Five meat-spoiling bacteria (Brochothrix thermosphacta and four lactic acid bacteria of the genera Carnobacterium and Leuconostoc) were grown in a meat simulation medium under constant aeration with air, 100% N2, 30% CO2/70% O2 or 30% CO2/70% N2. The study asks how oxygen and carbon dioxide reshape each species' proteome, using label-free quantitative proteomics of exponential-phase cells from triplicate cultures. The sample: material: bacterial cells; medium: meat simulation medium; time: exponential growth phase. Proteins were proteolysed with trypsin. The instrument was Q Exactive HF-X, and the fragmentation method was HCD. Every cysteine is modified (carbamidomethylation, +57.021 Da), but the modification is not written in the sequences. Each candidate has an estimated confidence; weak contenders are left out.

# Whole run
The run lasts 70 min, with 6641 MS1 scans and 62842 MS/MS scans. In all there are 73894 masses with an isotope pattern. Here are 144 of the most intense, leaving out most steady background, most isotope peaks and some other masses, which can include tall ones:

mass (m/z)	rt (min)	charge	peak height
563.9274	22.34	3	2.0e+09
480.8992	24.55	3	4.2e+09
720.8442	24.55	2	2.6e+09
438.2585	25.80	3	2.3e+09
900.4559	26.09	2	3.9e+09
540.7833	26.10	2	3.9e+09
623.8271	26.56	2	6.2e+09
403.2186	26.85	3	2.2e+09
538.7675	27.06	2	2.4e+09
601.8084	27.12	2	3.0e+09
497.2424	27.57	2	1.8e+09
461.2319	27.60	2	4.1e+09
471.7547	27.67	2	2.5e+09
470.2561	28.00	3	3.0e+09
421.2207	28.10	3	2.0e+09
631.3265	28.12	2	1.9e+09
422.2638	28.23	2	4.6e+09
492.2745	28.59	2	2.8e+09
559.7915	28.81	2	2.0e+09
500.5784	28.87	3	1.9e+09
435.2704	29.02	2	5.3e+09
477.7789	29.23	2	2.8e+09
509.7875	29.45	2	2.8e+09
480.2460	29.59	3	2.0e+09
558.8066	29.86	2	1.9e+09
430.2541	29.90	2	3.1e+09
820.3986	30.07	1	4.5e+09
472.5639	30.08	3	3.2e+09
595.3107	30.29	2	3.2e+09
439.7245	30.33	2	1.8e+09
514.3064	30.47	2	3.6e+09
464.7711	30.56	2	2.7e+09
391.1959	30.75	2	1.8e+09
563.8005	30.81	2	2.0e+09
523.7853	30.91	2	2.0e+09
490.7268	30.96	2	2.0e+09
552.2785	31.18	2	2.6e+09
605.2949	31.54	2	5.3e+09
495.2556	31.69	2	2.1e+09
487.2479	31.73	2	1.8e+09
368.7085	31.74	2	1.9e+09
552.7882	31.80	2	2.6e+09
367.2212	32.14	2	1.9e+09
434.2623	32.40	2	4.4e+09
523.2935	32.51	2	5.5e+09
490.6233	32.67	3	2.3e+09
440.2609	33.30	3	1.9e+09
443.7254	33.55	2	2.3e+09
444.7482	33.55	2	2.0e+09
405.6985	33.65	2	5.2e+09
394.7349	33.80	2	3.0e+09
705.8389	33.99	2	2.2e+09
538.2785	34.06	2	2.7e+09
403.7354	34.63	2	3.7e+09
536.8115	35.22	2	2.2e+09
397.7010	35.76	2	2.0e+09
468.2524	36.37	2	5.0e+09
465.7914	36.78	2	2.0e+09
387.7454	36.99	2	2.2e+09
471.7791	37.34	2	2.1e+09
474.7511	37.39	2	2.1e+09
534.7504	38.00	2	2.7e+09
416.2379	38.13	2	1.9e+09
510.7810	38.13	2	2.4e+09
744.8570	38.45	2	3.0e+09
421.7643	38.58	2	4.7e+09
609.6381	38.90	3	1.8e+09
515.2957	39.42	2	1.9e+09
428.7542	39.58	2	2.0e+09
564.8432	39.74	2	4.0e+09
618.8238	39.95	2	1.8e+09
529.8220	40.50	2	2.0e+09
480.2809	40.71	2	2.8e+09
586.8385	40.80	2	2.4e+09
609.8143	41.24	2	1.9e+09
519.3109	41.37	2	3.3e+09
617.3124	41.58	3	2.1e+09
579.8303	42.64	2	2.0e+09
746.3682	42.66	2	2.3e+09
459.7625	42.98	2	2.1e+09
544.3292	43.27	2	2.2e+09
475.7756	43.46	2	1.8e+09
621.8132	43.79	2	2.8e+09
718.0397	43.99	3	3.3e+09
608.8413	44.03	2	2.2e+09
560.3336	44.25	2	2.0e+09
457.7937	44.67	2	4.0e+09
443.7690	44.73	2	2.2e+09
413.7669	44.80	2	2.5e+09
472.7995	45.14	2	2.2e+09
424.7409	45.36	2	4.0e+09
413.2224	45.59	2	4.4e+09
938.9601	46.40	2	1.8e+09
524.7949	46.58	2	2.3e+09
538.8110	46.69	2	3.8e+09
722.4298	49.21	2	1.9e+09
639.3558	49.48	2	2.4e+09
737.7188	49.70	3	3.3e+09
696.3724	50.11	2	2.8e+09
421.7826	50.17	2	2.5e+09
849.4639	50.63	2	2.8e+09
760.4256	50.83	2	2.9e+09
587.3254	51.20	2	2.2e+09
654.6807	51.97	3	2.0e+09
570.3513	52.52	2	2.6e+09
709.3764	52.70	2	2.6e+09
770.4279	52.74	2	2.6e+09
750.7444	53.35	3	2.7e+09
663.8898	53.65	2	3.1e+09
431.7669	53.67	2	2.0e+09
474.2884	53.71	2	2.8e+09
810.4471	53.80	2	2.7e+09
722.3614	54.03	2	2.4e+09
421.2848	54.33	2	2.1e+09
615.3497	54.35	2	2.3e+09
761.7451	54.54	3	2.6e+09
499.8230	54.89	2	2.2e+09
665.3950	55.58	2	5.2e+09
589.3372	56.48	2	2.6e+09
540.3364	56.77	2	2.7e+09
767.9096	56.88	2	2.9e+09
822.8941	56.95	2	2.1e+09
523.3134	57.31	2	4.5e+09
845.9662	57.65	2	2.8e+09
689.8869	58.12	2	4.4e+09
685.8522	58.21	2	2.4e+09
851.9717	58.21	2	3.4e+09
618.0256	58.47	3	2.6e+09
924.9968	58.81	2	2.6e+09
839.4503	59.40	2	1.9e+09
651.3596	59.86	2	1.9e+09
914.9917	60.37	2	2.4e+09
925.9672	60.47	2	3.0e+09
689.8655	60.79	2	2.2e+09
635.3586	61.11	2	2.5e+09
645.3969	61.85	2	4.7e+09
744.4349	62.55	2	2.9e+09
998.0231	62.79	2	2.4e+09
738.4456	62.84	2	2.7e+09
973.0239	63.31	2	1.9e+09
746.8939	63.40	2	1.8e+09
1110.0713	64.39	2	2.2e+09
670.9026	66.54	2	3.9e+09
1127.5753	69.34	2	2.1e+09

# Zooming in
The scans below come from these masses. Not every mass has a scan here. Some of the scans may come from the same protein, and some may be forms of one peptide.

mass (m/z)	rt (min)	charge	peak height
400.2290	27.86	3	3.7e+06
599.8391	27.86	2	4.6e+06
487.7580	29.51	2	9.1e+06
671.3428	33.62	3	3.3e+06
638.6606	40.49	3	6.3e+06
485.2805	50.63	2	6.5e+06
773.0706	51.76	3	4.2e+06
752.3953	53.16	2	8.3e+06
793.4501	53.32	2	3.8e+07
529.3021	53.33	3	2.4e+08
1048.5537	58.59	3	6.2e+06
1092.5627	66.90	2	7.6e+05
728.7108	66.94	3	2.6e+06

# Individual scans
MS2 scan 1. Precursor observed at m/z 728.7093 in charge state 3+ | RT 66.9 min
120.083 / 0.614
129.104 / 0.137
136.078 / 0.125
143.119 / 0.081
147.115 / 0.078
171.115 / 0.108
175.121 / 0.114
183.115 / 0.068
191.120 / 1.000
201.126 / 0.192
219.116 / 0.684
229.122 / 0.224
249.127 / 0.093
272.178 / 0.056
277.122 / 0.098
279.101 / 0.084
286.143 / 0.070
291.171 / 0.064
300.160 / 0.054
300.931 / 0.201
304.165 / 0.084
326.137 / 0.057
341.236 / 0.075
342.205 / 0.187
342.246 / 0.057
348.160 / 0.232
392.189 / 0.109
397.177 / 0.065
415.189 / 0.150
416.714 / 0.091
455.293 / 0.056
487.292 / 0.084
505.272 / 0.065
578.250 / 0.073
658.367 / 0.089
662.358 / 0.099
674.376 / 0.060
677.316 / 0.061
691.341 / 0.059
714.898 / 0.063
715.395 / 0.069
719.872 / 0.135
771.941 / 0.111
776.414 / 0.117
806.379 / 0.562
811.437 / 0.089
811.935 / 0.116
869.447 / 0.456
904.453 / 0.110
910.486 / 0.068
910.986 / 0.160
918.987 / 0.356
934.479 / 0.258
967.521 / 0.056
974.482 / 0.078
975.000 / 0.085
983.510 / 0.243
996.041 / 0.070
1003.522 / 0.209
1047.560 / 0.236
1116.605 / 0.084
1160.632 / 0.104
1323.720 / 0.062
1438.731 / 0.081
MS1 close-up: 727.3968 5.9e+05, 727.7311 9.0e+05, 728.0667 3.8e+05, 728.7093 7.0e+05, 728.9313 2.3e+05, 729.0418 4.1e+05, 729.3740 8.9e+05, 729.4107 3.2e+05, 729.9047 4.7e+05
Fragment ions:
y1+ +R	175.121
y2+ +E	304.165
y6+	806.379
y7+ +K	934.479
y8+ +L	1047.560
y9+ +I	1160.632
y10+ +Y	1323.720
y10++	662.358
y11+ +D	1438.731
y11++	719.872
y12++ +I	776.414
y14++ +DA	869.447
y15++ +V	918.987
y16++ +E	983.510
b2+ +AF	219.116
b3+ +E	348.160
b14++	811.935
y16-NH3++	975.000
a2+	191.120
internal FE-CO	249.127
internal FE	277.122
internal DY	279.101
internal VDA	286.143
internal DAI	300.160
internal IDY	392.189
internal EVDA	415.189
internal IDYI	505.272
imm F	120.083
imm Y	136.078
Candidates: {"AFEVDAIDYILKPFEEER": "99%"}
Source protein: LytTR family transcriptional regulator DNA-binding domain-containing protein (RAK27_17940, A0AAW9K417)
Probably mixed in: DILIVEDIIDSGR [z=2] - b2+ 229.122, b3+ 342.205, b4+ 455.293, y8+ 904.453, y9+ 1003.522, y10+ 1116.605

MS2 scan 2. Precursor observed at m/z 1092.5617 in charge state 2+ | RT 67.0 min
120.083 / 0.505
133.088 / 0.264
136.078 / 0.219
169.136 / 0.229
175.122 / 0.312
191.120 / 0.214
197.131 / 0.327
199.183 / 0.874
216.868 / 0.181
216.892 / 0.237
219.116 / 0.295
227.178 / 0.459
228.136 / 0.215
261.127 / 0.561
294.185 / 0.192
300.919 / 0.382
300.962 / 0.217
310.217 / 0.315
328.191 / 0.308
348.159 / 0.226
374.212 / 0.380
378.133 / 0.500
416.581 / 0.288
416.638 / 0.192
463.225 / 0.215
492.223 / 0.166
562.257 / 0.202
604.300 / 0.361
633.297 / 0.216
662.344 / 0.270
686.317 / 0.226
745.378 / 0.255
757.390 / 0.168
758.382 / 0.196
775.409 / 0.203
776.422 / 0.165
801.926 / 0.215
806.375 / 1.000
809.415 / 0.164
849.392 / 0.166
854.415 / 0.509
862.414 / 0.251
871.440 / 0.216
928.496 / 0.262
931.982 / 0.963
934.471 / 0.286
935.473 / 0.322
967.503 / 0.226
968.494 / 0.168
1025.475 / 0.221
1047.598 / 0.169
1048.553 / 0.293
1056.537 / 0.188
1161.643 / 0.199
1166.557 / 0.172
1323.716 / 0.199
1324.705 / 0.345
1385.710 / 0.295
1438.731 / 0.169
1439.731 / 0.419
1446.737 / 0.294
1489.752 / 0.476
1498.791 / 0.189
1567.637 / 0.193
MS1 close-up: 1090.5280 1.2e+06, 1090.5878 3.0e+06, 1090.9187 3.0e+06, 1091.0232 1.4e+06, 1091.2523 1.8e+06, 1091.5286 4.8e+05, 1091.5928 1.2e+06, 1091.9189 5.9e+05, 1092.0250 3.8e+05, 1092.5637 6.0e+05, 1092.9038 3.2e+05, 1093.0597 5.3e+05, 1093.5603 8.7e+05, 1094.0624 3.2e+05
The same neutral mass as scan 1, in a different charge state and at about the same time. Shared peaks include scan 1's b3+, y1+, y6+, y7+, y10+, y10++, y11+ and y12++.
Fragment ions:
y1+ +R	175.122
y6+	806.375
y7+ +K	934.471
y10+ +YIL	1323.716
y10++	662.344
y11+ +D	1438.731
y12++ +I	776.422
b2+ +AF	219.116
b3+ +E	348.159
b5+ +VD	562.257
b6+ +A	633.297
b16-H2O++	931.982
a2+	191.120
internal AIDY	463.225
imm F	120.083
imm Y	136.078
y7+ iso1	935.473
Candidates: {"AFEVDAIDYILKPFEEER": "99%"}
Source protein: LytTR family transcriptional regulator DNA-binding domain-containing protein (RAK27_17940, A0AAW9K417)

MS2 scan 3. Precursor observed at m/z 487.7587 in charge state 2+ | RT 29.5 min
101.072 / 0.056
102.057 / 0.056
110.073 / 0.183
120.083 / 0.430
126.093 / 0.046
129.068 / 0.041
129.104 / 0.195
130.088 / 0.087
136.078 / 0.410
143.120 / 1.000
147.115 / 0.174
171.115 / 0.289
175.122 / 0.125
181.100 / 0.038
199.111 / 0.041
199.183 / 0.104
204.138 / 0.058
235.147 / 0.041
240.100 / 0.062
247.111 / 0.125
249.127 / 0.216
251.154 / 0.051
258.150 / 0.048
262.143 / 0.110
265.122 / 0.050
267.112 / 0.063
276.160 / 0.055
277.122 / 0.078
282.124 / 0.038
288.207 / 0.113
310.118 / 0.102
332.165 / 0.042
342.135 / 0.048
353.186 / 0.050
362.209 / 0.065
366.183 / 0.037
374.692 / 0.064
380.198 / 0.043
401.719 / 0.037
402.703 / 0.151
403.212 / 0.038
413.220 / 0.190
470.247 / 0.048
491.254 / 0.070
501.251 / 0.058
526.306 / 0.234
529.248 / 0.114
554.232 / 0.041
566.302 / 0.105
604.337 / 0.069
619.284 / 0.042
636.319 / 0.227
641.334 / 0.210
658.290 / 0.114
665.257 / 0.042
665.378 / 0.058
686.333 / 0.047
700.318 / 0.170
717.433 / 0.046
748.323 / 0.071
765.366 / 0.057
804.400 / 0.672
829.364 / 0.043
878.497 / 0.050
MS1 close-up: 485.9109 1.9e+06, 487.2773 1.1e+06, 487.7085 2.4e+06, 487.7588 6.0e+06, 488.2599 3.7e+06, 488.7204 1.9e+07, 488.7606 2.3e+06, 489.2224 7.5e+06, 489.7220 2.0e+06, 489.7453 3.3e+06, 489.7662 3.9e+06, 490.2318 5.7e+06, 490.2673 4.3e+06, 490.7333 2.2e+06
Fragment ions:
y1+ +K	147.115
y2+ +E	276.160
y3+ +H	413.220
y4+ +I	526.306
y5+ +D	641.334
y6+ +Y	804.400
y6++	402.703
b2+ +AV	171.115
y1-H2O+	129.104
y1-NH3+	130.088
y2-H2O+	258.150
a2+	143.120
internal IH	251.154
internal HE	267.112
internal DIH	366.183
internal IHE	380.198
internal VYDI	491.254
internal YDIH	529.248
imm E	102.057
imm H	110.073
imm Y	136.078
Candidates: {"AVYDIHEK": "99%"}
Source protein: MarR family transcriptional regulator (RAK27_12040, A0AAW9JRL5)

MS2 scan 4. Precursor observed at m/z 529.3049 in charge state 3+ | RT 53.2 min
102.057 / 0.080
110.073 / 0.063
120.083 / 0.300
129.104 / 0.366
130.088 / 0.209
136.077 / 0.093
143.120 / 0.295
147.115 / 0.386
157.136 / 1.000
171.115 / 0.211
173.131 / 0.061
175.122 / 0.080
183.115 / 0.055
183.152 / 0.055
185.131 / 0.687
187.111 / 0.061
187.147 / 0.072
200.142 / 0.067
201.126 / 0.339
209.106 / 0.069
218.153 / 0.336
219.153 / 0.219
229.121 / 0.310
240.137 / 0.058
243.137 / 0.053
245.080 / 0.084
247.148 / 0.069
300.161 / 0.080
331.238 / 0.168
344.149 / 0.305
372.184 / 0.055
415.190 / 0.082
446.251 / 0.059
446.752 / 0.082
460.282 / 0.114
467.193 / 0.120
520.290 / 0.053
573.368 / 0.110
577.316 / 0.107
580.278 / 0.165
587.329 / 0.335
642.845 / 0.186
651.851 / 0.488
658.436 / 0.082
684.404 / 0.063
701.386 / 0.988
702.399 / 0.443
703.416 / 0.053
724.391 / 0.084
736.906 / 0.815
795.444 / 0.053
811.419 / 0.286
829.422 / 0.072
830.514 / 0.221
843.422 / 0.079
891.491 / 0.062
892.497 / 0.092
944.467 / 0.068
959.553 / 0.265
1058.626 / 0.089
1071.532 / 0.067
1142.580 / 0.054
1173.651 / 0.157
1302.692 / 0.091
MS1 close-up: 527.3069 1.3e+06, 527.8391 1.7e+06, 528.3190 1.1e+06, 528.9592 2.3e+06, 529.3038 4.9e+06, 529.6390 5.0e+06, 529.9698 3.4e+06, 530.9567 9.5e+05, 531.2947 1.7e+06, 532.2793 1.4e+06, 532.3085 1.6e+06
Fragment ions:
y1+ +K	147.115
y2+ +A	218.153
y3+ +L	331.238
y4+ +E	460.282
y5+ +I	573.368
y7+ +KE	830.514
y8+ +E	959.553
y9+ +V	1058.626
y10+ +D	1173.651
y10++	587.329
y11+ +E	1302.692
y11++	651.851
y12++ +V	701.386
y13++ +A	736.906
b2+ +LA	185.131
y1-H2O+	129.104
y1-NH3+	130.088
y2-H2O+	200.142
y2-NH3+	201.126
y6-H2O+	684.404
y11-H2O++	642.845
a2+	157.136
internal AV-CO	143.120
internal AV	171.115
internal VE	229.121
internal EI	243.137
internal ED	245.080
internal AVE	300.161
internal VED	344.149
internal EIE	372.184
internal AVED	415.190
imm E	102.057
Candidates: {"LAVEDVEKEIELAK": "90%"}
Source protein: DUF1269 domain-containing protein (RAK27_15400, A0AAW9K2E5)
Probably mixed in: VFSFGPTFR [z=2] - y1+ 175.122, b2+ 247.148, y4+ 520.290, y5+ 577.316, y6+ 724.391, y7+ 811.419

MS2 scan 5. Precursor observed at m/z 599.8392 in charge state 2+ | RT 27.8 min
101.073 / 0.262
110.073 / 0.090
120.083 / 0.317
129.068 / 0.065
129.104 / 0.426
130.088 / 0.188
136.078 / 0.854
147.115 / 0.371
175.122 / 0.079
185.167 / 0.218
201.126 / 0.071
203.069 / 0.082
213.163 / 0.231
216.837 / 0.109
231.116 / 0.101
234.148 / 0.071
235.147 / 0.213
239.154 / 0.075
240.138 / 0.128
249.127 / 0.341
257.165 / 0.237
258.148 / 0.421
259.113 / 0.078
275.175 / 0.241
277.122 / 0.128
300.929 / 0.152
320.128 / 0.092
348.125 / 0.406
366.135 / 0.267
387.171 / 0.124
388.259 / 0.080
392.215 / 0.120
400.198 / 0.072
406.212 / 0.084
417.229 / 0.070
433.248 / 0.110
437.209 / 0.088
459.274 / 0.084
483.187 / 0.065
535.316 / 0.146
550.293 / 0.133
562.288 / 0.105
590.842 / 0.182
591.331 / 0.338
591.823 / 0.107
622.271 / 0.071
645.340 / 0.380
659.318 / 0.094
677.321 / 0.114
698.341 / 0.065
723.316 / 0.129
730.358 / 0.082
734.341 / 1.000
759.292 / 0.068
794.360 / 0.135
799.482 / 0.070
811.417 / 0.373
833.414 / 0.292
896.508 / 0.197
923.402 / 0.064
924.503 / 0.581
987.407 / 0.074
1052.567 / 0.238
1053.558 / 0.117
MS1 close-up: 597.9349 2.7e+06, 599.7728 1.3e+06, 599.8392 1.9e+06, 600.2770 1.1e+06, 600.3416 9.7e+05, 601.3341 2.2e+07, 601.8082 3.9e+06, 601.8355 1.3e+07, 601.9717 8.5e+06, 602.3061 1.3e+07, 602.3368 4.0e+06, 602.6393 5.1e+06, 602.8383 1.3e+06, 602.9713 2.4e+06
Fragment ions:
y1+ +K	147.115
y2+ +Q	275.175
y3+ +I	388.259
y7+	799.482
y9++ +NR	535.316
b3+ +ENR	400.198
b7+	811.417
b7++	406.212
b8+ +I	924.503
b9+ +Q	1052.567
y1-H2O+	129.104
y1-NH3+	130.088
y2-H2O+	257.165
y2-NH3+	258.148
a8+	896.508
precursor-NH3++	591.331
imm Q	101.073
Candidates: {"ENRPNSLIQK": "99%"}
Source protein: SDR family oxidoreductase (RAK27_12585, A0AAW9K6X6)

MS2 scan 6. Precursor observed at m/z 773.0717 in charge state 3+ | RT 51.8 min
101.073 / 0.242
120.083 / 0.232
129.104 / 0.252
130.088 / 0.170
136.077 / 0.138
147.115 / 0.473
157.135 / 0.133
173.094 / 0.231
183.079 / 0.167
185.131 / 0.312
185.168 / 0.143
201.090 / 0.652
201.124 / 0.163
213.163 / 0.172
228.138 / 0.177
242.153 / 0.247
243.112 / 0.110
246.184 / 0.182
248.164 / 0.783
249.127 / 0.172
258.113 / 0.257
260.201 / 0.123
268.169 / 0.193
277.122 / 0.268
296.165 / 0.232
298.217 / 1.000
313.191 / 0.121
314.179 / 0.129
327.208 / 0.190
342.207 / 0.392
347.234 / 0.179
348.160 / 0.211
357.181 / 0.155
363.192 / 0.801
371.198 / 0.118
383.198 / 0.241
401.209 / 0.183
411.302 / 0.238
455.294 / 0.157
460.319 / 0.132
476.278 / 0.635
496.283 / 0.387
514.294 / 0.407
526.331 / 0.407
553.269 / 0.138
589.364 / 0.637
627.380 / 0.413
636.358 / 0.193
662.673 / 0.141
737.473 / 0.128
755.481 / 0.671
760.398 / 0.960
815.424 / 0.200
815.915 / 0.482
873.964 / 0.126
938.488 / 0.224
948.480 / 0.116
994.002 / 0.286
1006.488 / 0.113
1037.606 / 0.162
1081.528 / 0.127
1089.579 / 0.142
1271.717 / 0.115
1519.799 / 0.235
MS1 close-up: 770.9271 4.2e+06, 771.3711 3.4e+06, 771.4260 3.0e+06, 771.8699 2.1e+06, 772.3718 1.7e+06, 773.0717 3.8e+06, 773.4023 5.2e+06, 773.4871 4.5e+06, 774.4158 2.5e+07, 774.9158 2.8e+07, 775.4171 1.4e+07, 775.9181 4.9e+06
Fragment ions:
y1+ +K	147.115
y2+ +V	246.184
y3+ +T	347.234
y9+	1089.579
y12+ +PWF	1519.799
y12++	760.398
y14++ +VQ	873.964
y15++ +E	938.488
b2+ +EA	201.090
b3+ +I	314.179
y1-H2O+	129.104
y1-NH3+	130.088
y13-H2O++	815.424
y13-NH3++	815.915
y16-NH3++	994.002
b2-H2O+	183.079
b3-H2O+	296.165
b5-H2O+	553.269
a2+	173.094
internal AIQ	313.191
internal QEV	357.181
internal IQE	371.198
imm Q	101.073
imm F	120.083
imm Y	136.077
Candidates: {"EAIQEVQPWFNHTYQVTVK": "99%"}
Source protein: LytTR family transcriptional regulator DNA-binding domain-containing protein (RAK27_17940, A0AAW9K417)

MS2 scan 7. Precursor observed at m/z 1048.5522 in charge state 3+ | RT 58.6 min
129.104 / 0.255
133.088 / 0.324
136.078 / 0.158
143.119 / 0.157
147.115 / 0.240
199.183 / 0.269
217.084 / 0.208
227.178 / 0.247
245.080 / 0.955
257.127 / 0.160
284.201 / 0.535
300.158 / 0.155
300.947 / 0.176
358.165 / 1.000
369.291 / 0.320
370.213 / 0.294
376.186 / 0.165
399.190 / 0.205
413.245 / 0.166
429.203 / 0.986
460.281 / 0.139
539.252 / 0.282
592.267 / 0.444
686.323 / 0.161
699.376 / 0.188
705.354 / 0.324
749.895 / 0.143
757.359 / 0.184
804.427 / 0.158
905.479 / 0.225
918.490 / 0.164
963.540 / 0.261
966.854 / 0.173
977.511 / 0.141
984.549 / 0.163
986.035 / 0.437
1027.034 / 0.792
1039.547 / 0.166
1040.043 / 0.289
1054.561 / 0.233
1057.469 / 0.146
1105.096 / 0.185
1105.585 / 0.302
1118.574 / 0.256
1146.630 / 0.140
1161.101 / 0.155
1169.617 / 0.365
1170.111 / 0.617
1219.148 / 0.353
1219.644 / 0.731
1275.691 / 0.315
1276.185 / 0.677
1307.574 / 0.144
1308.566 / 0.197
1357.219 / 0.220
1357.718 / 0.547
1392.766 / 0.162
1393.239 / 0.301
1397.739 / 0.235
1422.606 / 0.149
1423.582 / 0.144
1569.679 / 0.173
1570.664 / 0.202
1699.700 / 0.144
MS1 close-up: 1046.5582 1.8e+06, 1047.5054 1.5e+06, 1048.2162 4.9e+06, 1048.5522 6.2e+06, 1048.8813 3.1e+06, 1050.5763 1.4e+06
Fragment ions:
y1+ +K	147.115
y4+ +ALE	460.281
y8+	918.490
y10+ +AE	1118.574
y18++	986.035
y19++ +H	1054.561
y20++ +T	1105.096
y21++ +E	1169.617
y22++ +V	1219.148
y23++ +L	1275.691
y24++ +Y	1357.219
b2+ +DE	245.080
b3+ +L	358.165
b4+ +A	429.203
b5+ +Y	592.267
b6+ +L	705.354
b7+ +V	804.427
y1-H2O+	129.104
y18-NH3++	977.511
y21-NH3++	1161.101
b19-NH3++	1039.547
a2+	217.084
imm Y	136.078
b19-NH3++ iso1	1040.043
y21++ iso1	1170.111
y22++ iso1	1219.644
y23++ iso1	1276.185
y24++ iso1	1357.718
Candidates: {"DELAYLVETHPNVISVDKAESIEEALEK as its M+2 isotope": "90%"}
Source protein: LytTR family transcriptional regulator DNA-binding domain-containing protein (RAK27_17940, A0AAW9K417)

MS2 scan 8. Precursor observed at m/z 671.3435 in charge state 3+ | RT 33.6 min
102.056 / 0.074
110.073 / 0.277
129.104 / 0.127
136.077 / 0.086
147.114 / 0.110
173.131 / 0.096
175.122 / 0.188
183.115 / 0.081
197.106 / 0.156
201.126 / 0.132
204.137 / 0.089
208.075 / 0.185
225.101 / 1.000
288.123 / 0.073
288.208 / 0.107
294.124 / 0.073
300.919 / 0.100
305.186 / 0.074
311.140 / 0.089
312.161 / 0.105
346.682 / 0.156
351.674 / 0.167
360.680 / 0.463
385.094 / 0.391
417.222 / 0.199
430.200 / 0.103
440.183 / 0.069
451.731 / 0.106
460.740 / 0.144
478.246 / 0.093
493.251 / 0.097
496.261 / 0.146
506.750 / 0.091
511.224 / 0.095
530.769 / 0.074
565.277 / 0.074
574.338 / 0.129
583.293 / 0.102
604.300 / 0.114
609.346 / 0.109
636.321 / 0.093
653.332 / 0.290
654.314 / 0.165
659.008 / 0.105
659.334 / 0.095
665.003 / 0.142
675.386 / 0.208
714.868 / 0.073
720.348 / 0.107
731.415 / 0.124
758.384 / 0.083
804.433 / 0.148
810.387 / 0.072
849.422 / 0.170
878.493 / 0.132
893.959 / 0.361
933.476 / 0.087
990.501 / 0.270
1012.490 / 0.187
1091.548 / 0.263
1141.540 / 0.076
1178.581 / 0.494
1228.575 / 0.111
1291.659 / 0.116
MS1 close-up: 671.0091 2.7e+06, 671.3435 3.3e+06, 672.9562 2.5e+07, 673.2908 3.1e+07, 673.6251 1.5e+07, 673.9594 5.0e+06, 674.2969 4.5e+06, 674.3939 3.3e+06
Fragment ions:
y1+ +R	175.122
y5+	574.338
y6+ +T	675.386
y7+ +E	804.433
y8+ +E	933.476
y9+ +G	990.501
y10+ +T	1091.548
y11+ +S	1178.581
y12+ +L	1291.659
y13++ +H	714.868
y14++ +S	758.384
y17++ +SAI	893.959
b2+ +SH	225.101
b5+ +SAI	496.261
b6+ +S	583.293
b7+ +H	720.348
b7++	360.680
b8++ +L	417.222
b9++ +S	460.740
b12++ +TGE	604.300
b3-H2O+	294.124
b5-H2O+	478.246
b6-H2O+	565.277
b7-H2O++	351.674
b9-H2O++	451.731
b11-H2O++	530.769
a2+	197.106
precursor-H2O+++	665.003
internal IS-CO	173.131
internal IS-H2O	183.115
internal IS	201.126
internal TGE	288.123
imm E	102.056
imm H	110.073
Candidates: {"SHSAISHLSTGEETTNLAR as its M+1 isotope": "99%"}
Source protein: LytTR family transcriptional regulator DNA-binding domain-containing protein (RAK27_17940, A0AAW9K417)

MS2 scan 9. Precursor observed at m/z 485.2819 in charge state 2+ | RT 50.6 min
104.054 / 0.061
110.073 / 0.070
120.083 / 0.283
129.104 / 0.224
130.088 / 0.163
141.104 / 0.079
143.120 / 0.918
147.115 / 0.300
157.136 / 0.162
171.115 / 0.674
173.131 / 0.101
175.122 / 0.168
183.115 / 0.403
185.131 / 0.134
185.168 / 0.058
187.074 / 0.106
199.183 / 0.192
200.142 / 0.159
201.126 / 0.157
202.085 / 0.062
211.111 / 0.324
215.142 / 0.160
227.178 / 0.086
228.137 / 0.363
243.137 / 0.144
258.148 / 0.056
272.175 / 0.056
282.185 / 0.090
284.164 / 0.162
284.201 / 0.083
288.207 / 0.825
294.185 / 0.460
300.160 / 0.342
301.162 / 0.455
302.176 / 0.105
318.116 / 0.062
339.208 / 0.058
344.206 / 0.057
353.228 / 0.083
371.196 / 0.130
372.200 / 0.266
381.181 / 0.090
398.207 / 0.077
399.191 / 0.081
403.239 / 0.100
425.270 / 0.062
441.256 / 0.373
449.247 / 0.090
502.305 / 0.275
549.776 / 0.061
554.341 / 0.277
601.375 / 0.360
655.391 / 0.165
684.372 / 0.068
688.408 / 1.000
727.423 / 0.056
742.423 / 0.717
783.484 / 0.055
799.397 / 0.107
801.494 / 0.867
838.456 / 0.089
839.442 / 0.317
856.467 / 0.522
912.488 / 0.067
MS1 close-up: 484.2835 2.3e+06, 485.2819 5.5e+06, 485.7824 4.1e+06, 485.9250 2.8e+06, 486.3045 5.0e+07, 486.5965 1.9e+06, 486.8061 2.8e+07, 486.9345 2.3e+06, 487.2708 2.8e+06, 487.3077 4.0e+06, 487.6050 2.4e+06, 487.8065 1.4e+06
Fragment ions:
y1+ +K	147.115
y2+ +F	294.185
y3+ +F	441.256
y4+ +L	554.341
y5+ +T	655.391
y6+ +S	742.423
y7+ +N	856.467
b2+ +LN	228.137
y1-H2O+	129.104
y1-NH3+	130.088
y7-H2O+	838.456
y7-NH3+	839.442
b2-NH3+	211.111
b4-H2O+	398.207
b4-NH3+	399.191
a2+	200.142
internal STL-H2O	284.164
internal STL	302.176
internal STLF	449.247
imm F	120.083
Candidates: {"LNSTLFFK": "99%"}
Source protein: LytTR family transcriptional regulator DNA-binding domain-containing protein (RAK27_17940, A0AAW9K417)

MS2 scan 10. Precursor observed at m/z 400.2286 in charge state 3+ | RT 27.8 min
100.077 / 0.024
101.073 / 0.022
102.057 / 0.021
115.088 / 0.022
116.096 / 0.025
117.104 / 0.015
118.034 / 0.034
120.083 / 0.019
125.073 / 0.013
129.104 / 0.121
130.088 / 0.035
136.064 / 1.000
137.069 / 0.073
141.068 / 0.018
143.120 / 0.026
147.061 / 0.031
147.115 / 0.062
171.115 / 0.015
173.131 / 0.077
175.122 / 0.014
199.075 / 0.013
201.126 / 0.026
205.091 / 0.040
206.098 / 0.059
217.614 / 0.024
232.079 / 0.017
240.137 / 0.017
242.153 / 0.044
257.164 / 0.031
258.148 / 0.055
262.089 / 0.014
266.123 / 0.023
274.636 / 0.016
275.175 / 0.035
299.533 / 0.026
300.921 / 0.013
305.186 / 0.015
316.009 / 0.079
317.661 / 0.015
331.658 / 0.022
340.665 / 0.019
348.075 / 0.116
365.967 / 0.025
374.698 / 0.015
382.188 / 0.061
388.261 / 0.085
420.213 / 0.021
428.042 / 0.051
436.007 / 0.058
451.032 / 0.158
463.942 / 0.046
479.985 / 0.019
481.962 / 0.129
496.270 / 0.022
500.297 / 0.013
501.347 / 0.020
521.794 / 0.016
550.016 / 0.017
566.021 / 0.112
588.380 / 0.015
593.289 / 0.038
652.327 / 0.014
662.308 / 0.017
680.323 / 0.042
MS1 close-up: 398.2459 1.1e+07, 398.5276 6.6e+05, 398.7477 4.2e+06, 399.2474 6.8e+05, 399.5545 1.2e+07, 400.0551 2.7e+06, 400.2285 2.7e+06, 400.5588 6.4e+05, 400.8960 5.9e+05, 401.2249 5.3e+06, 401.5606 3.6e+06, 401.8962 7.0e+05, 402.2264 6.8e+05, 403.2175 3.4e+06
The same neutral mass as scan 5, at another charge and at about the same time. The peaks in common include scan 5's y1+, y2+ and y3+.
Fragment ions:
y1+ +K	147.115
y2+ +Q	275.175
y3+ +I	388.261
y4+ +L	501.347
y5+ +S	588.380
y1-H2O+	129.104
y1-NH3+	130.088
y2-H2O+	257.164
y2-NH3+	258.148
b3-H2O+	382.188
b5-H2O+	593.289
b6-H2O+	680.323
b6-H2O++	340.665
a1+	102.057
imm Q	101.073
Candidates: {"ENRPNSLIQK": "90%"}
Source protein: SDR family oxidoreductase (RAK27_12585, A0AAW9K6X6)

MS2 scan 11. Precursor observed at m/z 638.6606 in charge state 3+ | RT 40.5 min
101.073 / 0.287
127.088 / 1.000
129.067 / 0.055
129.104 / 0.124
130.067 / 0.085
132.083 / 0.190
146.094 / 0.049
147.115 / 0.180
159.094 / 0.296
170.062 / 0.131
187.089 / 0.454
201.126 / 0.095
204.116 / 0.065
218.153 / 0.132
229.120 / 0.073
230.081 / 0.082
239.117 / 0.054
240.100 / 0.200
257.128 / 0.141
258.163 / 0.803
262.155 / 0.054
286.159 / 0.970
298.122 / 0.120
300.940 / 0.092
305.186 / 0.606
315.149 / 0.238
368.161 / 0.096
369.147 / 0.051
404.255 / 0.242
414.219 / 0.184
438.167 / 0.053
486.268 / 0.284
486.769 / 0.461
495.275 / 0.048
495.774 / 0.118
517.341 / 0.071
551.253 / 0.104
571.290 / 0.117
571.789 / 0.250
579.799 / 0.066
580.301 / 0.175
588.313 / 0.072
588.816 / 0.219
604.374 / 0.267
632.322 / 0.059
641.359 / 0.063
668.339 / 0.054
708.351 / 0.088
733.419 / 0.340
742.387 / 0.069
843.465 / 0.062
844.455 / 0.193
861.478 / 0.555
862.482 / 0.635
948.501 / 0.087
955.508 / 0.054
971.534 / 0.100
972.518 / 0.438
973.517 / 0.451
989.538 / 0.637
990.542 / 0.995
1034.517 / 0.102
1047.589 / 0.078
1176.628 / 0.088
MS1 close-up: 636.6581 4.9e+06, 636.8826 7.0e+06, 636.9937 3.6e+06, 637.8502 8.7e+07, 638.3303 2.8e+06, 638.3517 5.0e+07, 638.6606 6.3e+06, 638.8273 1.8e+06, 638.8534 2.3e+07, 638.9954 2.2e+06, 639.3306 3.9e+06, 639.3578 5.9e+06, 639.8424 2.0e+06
Fragment ions:
y2+ +SR	262.155
y6+	742.387
y12++	708.351
b2+ +QQ	257.128
y4-H2O+	486.268
b2-H2O+	239.117
b2-NH3+	240.100
b3-NH3+	368.161
a1+	101.073
precursor-H2O+++	632.322
Candidates: {"QQQIDTNETLTHLESR as its M+1 isotope": "35%"}
Source protein: LytTR family transcriptional regulator DNA-binding domain-containing protein (RAK27_17940, A0AAW9K417), if the peptide is right

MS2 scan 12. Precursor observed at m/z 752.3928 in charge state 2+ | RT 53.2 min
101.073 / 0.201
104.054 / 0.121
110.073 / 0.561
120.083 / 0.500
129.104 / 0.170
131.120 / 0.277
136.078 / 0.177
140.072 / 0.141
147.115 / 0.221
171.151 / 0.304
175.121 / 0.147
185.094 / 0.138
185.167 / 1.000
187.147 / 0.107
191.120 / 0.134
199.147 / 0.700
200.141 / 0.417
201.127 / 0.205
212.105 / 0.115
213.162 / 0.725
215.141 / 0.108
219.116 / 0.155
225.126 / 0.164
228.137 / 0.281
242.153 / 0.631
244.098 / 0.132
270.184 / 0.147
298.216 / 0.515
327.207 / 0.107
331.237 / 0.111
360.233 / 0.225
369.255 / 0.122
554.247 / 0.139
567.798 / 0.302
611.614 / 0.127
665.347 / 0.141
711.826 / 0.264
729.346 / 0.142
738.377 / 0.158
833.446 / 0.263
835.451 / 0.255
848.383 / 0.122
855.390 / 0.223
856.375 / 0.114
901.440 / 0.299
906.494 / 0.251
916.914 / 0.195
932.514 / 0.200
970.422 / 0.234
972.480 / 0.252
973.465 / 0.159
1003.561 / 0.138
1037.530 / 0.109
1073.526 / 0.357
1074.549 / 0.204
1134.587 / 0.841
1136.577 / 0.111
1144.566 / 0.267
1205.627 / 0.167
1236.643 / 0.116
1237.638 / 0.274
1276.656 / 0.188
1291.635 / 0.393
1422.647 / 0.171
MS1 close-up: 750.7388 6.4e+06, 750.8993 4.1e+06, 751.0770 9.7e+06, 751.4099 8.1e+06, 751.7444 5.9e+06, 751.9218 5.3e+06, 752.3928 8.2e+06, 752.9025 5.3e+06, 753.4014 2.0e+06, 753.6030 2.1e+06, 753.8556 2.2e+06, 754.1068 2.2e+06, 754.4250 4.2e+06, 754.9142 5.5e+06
Fragment ions:
y1+ +K	147.115
y3+ +AL	331.237
y6+ +DEY	738.377
y7+ +Y	901.440
y8+ +A	972.480
y9+ +T	1073.526
y10+ +A	1144.566
y11+ +F	1291.635
b2+ +IV	213.162
b3+ +F	360.233
y1-H2O+	129.104
a2+	185.167
imm F	120.083
imm Y	136.078
Candidates: {"IVFATAYDEYALK": "90%"}
Source protein: LytTR family transcriptional regulator DNA-binding domain-containing protein (RAK27_17940, A0AAW9K417)

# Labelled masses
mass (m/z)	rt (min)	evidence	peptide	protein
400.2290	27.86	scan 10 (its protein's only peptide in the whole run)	ENRPNSLIQK	SDR family oxidoreductase (A0AAW9K6X6) (rests on one peptide)
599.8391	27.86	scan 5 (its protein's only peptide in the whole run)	ENRPNSLIQK	SDR family oxidoreductase (A0AAW9K6X6) (rests on one peptide)
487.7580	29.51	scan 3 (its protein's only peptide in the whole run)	AVYDIHEK	MarR family transcriptional regulator (A0AAW9JRL5) (rests on one peptide)
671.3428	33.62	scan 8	SHSAISHLSTGEETTNLAR as its M+1 isotope	LytTR family transcriptional regulator DNA-binding domain-containing protein (A0AAW9K417)
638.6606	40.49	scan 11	QQQIDTNETLTHLESR as its M+1 isotope (only a guess)	LytTR family transcriptional regulator DNA-binding domain-containing protein (A0AAW9K417), if the peptide is right
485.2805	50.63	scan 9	LNSTLFFK	LytTR family transcriptional regulator DNA-binding domain-containing protein (A0AAW9K417)
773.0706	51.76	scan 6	EAIQEVQPWFNHTYQVTVK	LytTR family transcriptional regulator DNA-binding domain-containing protein (A0AAW9K417)
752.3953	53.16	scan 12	IVFATAYDEYALK	LytTR family transcriptional regulator DNA-binding domain-containing protein (A0AAW9K417)
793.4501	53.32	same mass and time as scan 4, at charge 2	LAVEDVEKEIELAK	DUF1269 domain-containing protein (A0AAW9K2E5)
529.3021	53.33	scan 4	LAVEDVEKEIELAK	DUF1269 domain-containing protein (A0AAW9K2E5)
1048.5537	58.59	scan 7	DELAYLVETHPNVISVDKAESIEEALEK as its M+2 isotope	LytTR family transcriptional regulator DNA-binding domain-containing protein (A0AAW9K417)
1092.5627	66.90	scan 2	AFEVDAIDYILKPFEEER	LytTR family transcriptional regulator DNA-binding domain-containing protein (A0AAW9K417)
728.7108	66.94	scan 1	AFEVDAIDYILKPFEEER	LytTR family transcriptional regulator DNA-binding domain-containing protein (A0AAW9K417)

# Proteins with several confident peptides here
- Scans 1, 2, 6, 7, 8, 9 and 12: 6 peptides of LytTR family transcriptional regulator DNA-binding domain-containing protein (RAK27_17940, A0AAW9K417). These scans cover residues 14-41, 77-107, 115-133, 187-194 and 204-222 of its 244 residues. Scan 11 may belong here too.